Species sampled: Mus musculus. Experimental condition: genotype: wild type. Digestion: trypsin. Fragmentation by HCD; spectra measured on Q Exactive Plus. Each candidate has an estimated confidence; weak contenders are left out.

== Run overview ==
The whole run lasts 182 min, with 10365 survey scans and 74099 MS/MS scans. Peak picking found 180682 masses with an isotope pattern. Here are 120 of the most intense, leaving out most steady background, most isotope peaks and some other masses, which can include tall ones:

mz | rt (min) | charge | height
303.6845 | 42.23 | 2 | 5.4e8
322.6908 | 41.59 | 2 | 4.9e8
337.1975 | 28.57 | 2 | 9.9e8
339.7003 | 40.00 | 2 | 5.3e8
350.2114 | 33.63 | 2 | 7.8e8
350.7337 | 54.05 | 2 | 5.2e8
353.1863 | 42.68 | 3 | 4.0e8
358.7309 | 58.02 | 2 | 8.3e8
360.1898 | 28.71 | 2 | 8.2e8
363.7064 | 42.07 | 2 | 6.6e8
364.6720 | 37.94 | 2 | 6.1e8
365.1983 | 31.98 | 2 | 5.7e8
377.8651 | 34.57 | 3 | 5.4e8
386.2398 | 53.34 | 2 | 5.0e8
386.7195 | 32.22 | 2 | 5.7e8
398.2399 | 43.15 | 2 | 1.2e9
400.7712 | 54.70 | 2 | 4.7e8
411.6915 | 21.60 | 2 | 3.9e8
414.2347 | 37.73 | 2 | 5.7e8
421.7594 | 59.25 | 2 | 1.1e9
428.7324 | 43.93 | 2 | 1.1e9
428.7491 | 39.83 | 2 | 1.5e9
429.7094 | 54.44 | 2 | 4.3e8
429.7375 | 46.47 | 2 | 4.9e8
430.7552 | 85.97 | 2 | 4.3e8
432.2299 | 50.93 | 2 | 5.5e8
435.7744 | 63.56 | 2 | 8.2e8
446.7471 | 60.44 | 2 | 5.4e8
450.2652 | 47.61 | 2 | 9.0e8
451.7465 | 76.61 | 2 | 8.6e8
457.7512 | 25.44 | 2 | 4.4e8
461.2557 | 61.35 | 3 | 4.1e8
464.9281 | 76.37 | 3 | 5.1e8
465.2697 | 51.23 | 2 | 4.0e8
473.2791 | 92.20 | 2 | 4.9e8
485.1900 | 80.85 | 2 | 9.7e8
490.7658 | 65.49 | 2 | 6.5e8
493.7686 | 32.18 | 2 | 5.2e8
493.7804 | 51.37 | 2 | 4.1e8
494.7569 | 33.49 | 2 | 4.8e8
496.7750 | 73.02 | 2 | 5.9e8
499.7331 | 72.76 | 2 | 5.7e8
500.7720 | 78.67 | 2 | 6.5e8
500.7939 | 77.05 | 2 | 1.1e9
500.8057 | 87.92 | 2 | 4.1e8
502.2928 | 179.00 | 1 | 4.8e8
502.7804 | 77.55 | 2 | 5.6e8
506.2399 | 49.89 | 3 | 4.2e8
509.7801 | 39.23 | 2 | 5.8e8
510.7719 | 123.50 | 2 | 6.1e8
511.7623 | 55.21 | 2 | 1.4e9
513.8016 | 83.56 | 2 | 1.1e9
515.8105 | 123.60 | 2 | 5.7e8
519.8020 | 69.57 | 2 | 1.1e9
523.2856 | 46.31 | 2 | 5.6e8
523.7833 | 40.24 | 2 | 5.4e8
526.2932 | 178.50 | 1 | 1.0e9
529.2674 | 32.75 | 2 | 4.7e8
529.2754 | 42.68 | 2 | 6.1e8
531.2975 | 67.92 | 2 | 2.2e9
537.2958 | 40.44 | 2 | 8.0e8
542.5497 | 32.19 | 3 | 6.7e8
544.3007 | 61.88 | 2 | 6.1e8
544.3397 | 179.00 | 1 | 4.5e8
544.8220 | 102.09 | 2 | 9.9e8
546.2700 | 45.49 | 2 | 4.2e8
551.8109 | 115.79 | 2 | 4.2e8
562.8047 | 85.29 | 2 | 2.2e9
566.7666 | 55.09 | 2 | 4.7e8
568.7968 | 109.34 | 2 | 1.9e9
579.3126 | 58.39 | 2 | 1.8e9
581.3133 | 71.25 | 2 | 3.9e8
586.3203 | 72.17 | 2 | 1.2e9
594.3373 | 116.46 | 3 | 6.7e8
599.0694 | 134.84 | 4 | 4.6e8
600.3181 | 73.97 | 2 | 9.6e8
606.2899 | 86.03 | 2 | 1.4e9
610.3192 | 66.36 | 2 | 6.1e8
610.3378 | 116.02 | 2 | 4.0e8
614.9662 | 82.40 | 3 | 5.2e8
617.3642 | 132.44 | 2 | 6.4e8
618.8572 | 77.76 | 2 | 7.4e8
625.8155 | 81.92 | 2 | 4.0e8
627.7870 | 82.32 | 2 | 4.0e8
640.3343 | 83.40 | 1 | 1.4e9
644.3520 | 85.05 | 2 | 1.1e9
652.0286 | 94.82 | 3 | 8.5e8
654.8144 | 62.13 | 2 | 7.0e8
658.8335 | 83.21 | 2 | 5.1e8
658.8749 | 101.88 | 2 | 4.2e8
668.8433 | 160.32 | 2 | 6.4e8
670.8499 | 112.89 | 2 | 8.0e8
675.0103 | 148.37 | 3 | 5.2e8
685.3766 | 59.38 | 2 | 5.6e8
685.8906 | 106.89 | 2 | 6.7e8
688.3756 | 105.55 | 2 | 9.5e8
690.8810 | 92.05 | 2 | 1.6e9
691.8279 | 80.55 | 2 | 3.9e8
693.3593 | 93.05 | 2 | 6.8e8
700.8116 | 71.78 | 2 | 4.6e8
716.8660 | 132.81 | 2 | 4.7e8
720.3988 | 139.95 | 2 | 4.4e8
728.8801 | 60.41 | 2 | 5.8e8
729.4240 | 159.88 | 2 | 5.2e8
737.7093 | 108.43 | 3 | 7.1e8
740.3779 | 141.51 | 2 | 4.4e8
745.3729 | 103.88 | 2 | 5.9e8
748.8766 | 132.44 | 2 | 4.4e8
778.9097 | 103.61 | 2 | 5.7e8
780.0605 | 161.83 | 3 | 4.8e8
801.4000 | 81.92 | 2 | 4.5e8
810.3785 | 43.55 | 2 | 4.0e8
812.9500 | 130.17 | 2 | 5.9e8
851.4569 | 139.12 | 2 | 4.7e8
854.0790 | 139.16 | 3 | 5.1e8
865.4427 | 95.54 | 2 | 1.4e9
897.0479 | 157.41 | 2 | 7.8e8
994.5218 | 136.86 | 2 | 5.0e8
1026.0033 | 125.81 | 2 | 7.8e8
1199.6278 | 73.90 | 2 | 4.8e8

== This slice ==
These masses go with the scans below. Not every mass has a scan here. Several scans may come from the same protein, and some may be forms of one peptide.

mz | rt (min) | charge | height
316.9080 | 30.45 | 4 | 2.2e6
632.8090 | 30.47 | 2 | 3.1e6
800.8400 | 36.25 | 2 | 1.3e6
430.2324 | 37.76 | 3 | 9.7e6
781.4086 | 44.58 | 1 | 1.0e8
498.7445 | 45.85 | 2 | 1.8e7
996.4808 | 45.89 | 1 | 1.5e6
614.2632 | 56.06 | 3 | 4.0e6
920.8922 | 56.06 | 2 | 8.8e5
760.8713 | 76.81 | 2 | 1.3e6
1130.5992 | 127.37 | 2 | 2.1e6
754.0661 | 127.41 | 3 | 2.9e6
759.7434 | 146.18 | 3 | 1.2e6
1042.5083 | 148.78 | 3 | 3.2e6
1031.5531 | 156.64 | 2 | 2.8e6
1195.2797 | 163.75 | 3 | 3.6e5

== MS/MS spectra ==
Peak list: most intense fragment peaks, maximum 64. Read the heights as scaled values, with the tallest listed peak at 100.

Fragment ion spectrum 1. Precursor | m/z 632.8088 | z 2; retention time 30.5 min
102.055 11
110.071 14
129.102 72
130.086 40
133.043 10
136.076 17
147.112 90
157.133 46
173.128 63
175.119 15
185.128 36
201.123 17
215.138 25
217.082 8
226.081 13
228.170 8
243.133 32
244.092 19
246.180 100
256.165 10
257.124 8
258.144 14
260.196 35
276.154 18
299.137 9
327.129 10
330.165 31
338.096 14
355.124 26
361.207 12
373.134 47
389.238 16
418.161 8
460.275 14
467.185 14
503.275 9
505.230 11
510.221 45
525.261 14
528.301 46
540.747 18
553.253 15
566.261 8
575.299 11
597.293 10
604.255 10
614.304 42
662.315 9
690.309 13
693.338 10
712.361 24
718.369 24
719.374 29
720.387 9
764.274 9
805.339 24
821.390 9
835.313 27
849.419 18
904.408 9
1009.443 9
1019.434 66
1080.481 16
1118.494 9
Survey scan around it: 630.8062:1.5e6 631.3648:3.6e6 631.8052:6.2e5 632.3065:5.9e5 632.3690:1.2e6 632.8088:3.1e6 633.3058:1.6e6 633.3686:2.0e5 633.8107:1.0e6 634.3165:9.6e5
Peaks accounted for: 147.112: y1+ +K, 246.180: y2+ +V, 361.207: y3+ +D, 460.275: y4+ +V, 575.299: y5+ +D, 712.361: y6+ +H, 849.419: y7+ +H, 1009.443: y8+ +C[Carbamidomethyl], 505.230: y8++, 1080.481: y9+ +A, 540.747: y9++, 597.293: y10++ +L, 185.128: b2+ +AL, 256.165: b3+ +A, 553.253: b5+ +C[Carbamidomethyl]H, 690.309: b6+ +H, 805.339: b7+ +D, 904.408: b8+ +V, 1019.434: b9+ +D, 510.221: b9++, 1118.494: b10+ +V, 129.102: y1-H2O+, 130.086: y1-NH3+, 157.133: a2+, 228.170: a3+, 525.261: a5+, 662.315: a6+, 467.185: internal-HDVD, 110.071: imm H, 133.043: imm C(cam)
Leading candidate: ALAC[Carbamidomethyl]HHDVDVK (confidence 99%)

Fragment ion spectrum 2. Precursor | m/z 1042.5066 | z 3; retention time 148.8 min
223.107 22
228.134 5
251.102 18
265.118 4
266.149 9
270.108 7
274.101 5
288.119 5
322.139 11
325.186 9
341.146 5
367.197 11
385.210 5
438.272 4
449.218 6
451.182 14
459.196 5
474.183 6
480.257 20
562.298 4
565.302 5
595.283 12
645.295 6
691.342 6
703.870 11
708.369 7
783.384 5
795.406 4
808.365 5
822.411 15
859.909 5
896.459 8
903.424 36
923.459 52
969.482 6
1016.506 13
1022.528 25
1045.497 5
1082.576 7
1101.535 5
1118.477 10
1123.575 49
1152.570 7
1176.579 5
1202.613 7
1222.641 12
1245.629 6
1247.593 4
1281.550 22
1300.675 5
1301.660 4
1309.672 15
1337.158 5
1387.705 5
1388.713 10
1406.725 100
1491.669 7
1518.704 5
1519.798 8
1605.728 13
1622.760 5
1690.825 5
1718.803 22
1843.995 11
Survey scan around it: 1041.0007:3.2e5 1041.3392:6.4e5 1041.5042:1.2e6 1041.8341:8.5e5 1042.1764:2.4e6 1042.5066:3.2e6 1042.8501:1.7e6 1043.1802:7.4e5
Peaks accounted for: 480.257: y4+, 595.283: y5+ +D, 708.369: y6+ +L, 822.411: y7+ +N, 923.459: y8+ +T, 1022.528: y9+ +V, 1123.575: y10+ +T, 562.298: y10++, 1222.641: y11+ +V, 1309.672: y12+ +S, 1406.725: y13+ +P, 703.870: y13++, 1519.798: y14+ +L, 1843.995: y17+ +PLN, 288.119: b3+ +AES, 474.183: b5+ +AD, 1118.477: b11+, 1281.550: b12+ +Y, 1491.669: b14+ +PL, 1605.728: b15+ +N, 1718.803: b16+ +L, 859.909: b16++, 1101.535: b21++, 691.342: y6-NH3+, 1388.713: y13-H2O+, 270.108: b3-H2O+, 341.146: b4-H2O+, 223.107: internal-YS-CO, 228.134: internal-LN, 251.102: internal-YS, 274.101: internal-SAD, 325.186: internal-PLN, 385.210: internal-PSVT, 438.272: internal-PLNL, 459.196: internal-TGHY
Leading candidate: AESADYSVTGHYPLNLPSVTVTNLDTFGR picked at isotope +1 (confidence 90%)

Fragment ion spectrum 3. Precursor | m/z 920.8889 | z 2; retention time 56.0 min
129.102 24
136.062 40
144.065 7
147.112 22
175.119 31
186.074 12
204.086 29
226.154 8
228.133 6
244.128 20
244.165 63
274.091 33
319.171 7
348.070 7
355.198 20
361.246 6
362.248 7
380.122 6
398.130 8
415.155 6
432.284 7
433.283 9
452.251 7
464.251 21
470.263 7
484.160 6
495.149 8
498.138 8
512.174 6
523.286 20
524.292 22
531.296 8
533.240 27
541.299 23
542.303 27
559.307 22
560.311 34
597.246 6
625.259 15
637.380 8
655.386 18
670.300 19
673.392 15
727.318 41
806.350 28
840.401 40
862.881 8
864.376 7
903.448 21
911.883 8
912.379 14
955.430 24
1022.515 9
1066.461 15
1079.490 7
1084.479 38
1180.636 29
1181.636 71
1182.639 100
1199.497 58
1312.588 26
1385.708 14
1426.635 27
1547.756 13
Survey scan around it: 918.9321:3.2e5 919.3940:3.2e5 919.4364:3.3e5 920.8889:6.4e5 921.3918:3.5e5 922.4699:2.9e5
Peaks accounted for: 147.112: y1+ +K, 244.165: y2+ +P, 533.240: y4+ +C[Carbamidomethyl]E, 670.300: y5+ +H, 727.318: y6+ +G, 840.401: y7+ +L, 955.430: y8+ +D, 1084.479: y9+ +E, 1199.497: y10+ +D, 1312.588: y11+ +L, 1426.635: y12+ +N, 806.350: y14++ +GQ, 415.155: b4+, 129.102: y1-H2O+, 226.154: y2-H2O+, 355.198: y3-H2O+, 1066.461: y9-H2O+, 398.130: b4-NH3+, 512.174: b5-NH3+, 625.259: b6-NH3+, 911.883: parent-H2O++, 912.379: parent-NH3++, 484.160: internal-GHC[Carbamidomethyl]E
Leading candidate: NN[Deamidated]GQNLDEDLGHC[Carbamidomethyl]EPK (confidence 95%)

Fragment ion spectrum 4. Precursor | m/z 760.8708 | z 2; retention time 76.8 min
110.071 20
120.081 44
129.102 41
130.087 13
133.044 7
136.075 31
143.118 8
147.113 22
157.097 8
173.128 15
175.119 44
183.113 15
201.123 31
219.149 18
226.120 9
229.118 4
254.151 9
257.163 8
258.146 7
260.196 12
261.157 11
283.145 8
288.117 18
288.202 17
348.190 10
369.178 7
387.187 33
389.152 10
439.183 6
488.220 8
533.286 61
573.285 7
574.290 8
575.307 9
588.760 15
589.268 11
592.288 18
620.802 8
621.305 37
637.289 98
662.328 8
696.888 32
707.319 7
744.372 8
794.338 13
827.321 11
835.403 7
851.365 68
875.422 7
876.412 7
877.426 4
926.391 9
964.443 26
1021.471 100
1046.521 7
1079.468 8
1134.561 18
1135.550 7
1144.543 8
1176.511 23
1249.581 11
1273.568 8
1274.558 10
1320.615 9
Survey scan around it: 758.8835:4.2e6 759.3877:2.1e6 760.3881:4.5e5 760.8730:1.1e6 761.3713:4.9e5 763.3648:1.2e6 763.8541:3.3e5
Peaks accounted for: 175.119: y1+ +R, 592.288: y5+, 707.319: y6+ +D, 794.338: y7+ +S, 851.365: y8+ +G, 964.443: y9+ +L, 1021.471: y10+ +G, 1134.561: y11+ +I, 1249.581: y12+ +D, 1320.615: y13+ +A, 201.123: b2+ +VT, 387.187: b4+ +AD, 488.220: y4-NH3+, 183.113: b2-H2O+, 254.151: b3-H2O+, 369.178: b4-H2O+, 173.128: a2+, 258.146: internal-LGS, 288.117: internal-TAD, 133.044: imm C(cam)
Leading candidate: VTADIGLGSDSVC[Carbamidomethyl]AR (confidence 99%)

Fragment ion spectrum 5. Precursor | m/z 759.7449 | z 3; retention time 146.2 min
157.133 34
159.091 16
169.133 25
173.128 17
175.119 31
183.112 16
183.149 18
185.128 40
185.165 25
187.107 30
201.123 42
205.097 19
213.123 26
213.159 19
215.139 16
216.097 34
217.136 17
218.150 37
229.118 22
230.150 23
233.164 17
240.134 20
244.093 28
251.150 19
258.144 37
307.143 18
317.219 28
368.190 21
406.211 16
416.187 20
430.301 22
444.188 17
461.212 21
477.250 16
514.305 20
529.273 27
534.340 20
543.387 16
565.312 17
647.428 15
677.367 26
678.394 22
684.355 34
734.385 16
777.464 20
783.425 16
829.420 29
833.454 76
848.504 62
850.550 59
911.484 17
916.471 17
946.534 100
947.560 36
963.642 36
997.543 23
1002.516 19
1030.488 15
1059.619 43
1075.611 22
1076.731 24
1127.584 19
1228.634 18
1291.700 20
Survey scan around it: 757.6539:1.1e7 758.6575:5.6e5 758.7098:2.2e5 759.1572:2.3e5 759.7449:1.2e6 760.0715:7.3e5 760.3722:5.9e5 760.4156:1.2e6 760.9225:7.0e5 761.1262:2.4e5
Peaks accounted for: 218.150: y2+ +AK, 317.219: y3+ +V, 430.301: y4+ +L, 543.387: y5+ +L, 850.550: y8+ +GHL, 963.642: y9+ +L, 258.144: b2+ +[Carbamidomethyl]-IS, 201.123: y2-NH3+, 240.134: b2-H2O+, 368.190: b3-H2O+, 230.150: a2+
Leading candidate: [Carbamidomethyl]-ISQAEEDDQQLLGHLLLVAK (confidence 35%)

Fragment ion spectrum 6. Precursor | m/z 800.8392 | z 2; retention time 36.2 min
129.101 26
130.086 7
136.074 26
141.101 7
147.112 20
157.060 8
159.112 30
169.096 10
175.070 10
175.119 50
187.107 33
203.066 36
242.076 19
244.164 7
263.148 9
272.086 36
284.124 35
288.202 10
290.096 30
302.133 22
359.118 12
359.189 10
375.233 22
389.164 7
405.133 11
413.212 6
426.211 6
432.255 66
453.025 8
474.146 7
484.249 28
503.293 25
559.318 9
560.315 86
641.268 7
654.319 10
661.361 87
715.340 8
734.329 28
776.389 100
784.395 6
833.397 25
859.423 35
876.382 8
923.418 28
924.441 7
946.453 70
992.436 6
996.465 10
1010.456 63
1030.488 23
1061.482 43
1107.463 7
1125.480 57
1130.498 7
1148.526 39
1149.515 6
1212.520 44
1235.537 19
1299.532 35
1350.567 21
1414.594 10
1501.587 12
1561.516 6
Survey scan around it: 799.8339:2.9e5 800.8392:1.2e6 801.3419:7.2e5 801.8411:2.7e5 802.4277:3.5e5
Peaks accounted for: 175.119: y1+ +R, 288.202: y2+ +I, 375.233: y3+ +S, 432.255: y4+ +G, 503.293: y5+ +A, 560.315: y6+ +G, 661.361: y7+ +T, 776.389: y8+ +D, 923.418: y9+ +M[Oxidation], 1010.456: y10+ +S, 1125.480: y11+ +D, 1212.520: y12+ +S, 1299.532: y13+ +S, 1501.587: y15+ +SD, 187.107: b2+ +VS, 302.133: b3+ +D, 389.164: b4+ +S, 859.423: y9-CH4SO+, 946.453: y10-CH4SO+, 992.436: y10-H2O+, 1061.482: y11-CH4SO+, 1107.463: y11-H2O+, 641.268: y13-H2O++, 1350.567: y14-CH4SO+, 169.096: b2-H2O+, 284.124: b3-H2O+, 159.112: a2+, 157.060: internal-SS-H2O, 175.070: internal-SS, 203.066: internal-SD, 272.086: internal-SDS-H2O, 290.096: internal-SDS
Leading candidate: VSDSSDSM[Oxidation]DTGAGSIR (confidence 99%)

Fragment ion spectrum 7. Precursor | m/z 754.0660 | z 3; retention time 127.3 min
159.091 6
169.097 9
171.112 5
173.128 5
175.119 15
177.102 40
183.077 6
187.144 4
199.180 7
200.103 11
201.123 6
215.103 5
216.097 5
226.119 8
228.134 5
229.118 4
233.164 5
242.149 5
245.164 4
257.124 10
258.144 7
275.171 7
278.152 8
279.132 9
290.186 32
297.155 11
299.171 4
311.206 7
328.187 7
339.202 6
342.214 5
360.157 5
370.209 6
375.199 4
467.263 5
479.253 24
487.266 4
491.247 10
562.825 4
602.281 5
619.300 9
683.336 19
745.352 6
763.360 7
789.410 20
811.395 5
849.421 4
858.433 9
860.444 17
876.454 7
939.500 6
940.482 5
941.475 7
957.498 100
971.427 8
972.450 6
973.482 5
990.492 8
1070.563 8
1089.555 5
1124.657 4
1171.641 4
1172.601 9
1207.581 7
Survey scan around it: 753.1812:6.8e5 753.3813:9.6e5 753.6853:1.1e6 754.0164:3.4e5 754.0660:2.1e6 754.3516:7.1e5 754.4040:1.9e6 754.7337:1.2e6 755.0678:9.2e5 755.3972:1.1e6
Peaks accounted for: 275.171: y2+ +QK, 491.247: y4+ +TD, 619.300: y5+ +Q, 789.410: y7+ +GI, 860.444: y8+ +A, 957.498: y9+ +P, 479.253: y9++, 1171.641: y11+ +TI, 200.103: b2+ +AQ, 257.124: b3+ +G, 370.209: b4+ +L, 763.360: b7+ +YET, 876.454: b8+ +I, 990.492: b9+ +N, 1089.555: b10+ +V, 258.144: y2-NH3+, 602.281: y5-NH3+, 939.500: y9-H2O+, 940.482: y9-NH3+, 183.077: b2-NH3+, 745.352: b7-H2O+, 858.433: b8-H2O+, 1172.601: b11-H2O+, 342.214: a4+, 169.097: internal-PA, 171.112: internal-GL, 173.128: internal-VT-CO, 201.123: internal-VT, 226.119: internal-PAG, 228.134: internal-IN, 242.149: internal-IQ, 299.171: internal-QGL, 339.202: internal-IPAG, 467.263: internal-PAGIQ
Leading candidate: AQGLYETINVTIPAGIQTDQK (confidence 99%)

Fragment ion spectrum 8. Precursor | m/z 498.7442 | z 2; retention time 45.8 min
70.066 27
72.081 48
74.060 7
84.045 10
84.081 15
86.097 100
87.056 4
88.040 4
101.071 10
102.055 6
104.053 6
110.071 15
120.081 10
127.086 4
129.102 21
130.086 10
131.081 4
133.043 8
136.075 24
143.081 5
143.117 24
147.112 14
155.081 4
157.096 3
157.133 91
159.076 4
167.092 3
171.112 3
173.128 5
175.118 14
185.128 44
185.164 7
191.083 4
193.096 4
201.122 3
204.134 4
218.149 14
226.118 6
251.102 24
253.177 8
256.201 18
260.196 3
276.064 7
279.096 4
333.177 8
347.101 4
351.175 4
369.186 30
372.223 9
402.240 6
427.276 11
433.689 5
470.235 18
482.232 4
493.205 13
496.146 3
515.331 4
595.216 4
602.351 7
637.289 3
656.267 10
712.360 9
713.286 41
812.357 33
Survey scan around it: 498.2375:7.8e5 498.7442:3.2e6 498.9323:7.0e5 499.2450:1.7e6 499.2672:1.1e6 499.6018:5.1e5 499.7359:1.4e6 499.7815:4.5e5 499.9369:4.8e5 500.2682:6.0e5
Peaks accounted for: 147.112: y1+ +K, 218.149: y2+ +A, 333.177: y3+ +D, 493.205: y4+ +C[Carbamidomethyl], 656.267: y5+ +Y, 713.286: y6+ +G, 812.357: y7+ +V, 185.128: b2+ +AI, 129.102: y1-H2O+, 130.086: y1-NH3+, 201.122: y2-NH3+, 157.133: a2+, 256.201: a3+, 157.096: internal-VG, 276.064: internal-C[Carbamidomethyl]D, 347.101: internal-C[Carbamidomethyl]DA, 496.146: internal-GYC[Carbamidomethyl]D, 72.081: imm V, 84.081: imm K-NH3, 86.097: imm L/I, 88.040: imm D, 133.043: imm C(cam), 136.075: imm Y
Leading candidate: AIVGYC[Carbamidomethyl]DAK (confidence 99%)

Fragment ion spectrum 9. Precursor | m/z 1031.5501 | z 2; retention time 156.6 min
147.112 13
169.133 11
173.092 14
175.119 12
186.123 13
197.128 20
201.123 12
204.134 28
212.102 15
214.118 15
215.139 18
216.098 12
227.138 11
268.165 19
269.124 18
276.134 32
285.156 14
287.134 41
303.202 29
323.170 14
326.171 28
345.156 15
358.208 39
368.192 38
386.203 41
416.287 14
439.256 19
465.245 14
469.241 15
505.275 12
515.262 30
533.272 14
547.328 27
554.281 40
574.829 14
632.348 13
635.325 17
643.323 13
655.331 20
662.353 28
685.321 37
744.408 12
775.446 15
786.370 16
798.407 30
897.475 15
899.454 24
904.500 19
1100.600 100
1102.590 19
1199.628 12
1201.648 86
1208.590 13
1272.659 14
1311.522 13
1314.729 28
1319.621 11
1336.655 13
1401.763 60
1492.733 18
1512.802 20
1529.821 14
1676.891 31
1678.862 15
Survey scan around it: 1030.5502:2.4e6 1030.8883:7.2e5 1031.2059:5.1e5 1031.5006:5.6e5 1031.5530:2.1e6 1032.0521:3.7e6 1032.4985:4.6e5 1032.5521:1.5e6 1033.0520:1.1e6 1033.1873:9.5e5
Peaks accounted for: 147.112: y1+ +K, 204.134: y2+ +G, 303.202: y3+ +V, 416.287: y4+ +I, 547.328: y5+ +M, 662.353: y6+ +D, 1100.600: y10+, 1201.648: y11+ +T, 1314.729: y12+ +I, 1401.763: y13+ +S, 1529.821: y14+ +Q, 1676.891: y15+ +F, 173.092: b2+ +TA, 287.134: b4+ +GG, 386.203: b5+ +V, 533.272: b6+ +F, 186.123: y2-H2O+, 1512.802: y14-NH3+, 212.102: b3-H2O+, 269.124: b4-H2O+, 368.192: b5-H2O+, 515.262: b6-H2O+, 643.323: b7-H2O+, 358.208: a5+, 505.275: a6+, 169.133: internal-PV-CO, 197.128: internal-PV, 201.123: internal-SI, 214.118: internal-GGV, 215.139: internal-IT, 216.098: internal-QS, 276.134: internal-FQ, 285.156: internal-AGGV, 326.171: internal-PVE, 439.256: internal-PVEI, 554.281: internal-PVEID, 685.321: internal-PVEIDM
Leading candidate: TAGGVFQSITPVEIDMIVGK (confidence 99%)

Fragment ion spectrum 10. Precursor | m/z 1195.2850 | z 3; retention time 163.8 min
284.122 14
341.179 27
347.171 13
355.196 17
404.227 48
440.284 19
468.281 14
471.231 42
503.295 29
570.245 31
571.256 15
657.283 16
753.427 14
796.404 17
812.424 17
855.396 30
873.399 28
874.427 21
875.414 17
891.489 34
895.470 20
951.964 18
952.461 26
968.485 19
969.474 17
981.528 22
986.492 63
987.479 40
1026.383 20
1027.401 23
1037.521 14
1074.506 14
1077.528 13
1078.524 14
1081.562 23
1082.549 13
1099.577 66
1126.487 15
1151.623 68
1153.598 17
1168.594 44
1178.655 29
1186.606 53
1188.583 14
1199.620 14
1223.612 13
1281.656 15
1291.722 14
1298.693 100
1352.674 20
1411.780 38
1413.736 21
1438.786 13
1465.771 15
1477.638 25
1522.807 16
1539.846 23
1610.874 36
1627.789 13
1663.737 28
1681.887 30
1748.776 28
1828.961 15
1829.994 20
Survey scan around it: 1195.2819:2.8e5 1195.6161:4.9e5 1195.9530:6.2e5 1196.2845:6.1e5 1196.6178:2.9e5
Peaks accounted for: 404.227: y3+ +WAK, 503.295: y4+ +V, 753.427: y6+ +HL, 981.528: y8+ +NN, 1151.623: y10+ +GL, 1298.693: y11+ +F, 1411.780: y12+ +I, 1539.846: y13+ +Q, 1610.874: y14+ +A, 1681.887: y15+ +A, 1828.961: y16+ +F, 1199.620: y22++, 355.196: b4+, 468.281: b5+ +I, 873.399: b9+, 986.492: b10+ +I, 1099.577: b11+ +L, 1186.606: b12+ +S, 1627.789: b17+, 1281.656: y11-NH3+, 1522.807: y13-NH3+, 855.396: b9-H2O+, 968.485: b10-H2O+, 1081.562: b11-H2O+, 1168.594: b12-H2O+, 440.284: a5+, 284.122: internal-PEG, 347.171: internal-AQF, 570.245: internal-PEGSAQ
Leading candidate: LPSGIGC[Carbamidomethyl]STILSPEGSAQFAAQIFGLNNHLVWAK (confidence 98%)

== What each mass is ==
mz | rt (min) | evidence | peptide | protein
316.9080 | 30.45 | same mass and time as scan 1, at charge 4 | ALAC[Carbamidomethyl]HHDVDVK | Armc10
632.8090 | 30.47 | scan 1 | ALAC[Carbamidomethyl]HHDVDVK | Armc10
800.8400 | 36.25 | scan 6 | VSDSSDSM[Oxidation]DTGAGSIR | Atp5if1
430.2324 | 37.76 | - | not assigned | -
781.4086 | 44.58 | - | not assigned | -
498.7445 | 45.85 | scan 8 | AIVGYC[Carbamidomethyl]DAK | Pfn2
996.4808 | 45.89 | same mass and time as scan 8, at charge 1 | AIVGYC[Carbamidomethyl]DAK | Pfn2
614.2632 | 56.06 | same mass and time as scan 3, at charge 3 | NN[Deamidated]GQNLDEDLGHC[Carbamidomethyl]EPK | Grpel1
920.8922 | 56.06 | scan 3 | NN[Deamidated]GQNLDEDLGHC[Carbamidomethyl]EPK | Grpel1
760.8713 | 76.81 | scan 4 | VTADIGLGSDSVC[Carbamidomethyl]AR | Arhgef7
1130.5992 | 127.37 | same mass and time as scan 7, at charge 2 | AQGLYETINVTIPAGIQTDQK | Dnaja3
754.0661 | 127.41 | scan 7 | AQGLYETINVTIPAGIQTDQK | Dnaja3
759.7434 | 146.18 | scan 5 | [Carbamidomethyl]-ISQAEEDDQQLLGHLLLVAK (only a guess) | Hint2, if the peptide is right
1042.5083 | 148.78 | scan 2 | AESADYSVTGHYPLNLPSVTVTNLDTFGR picked at isotope +1 | Ppp1r9a
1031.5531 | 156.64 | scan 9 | TAGGVFQSITPVEIDMIVGK | Pfn2
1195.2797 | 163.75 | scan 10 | LPSGIGC[Carbamidomethyl]STILSPEGSAQFAAQIFGLNNHLVWAK | Paics

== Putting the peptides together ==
- Scans 8 and 9: 2 peptides of Profilin-2 (Pfn2, Q9JJV2). These scans cover residues 21-29 and 35-54 of its 140 residues.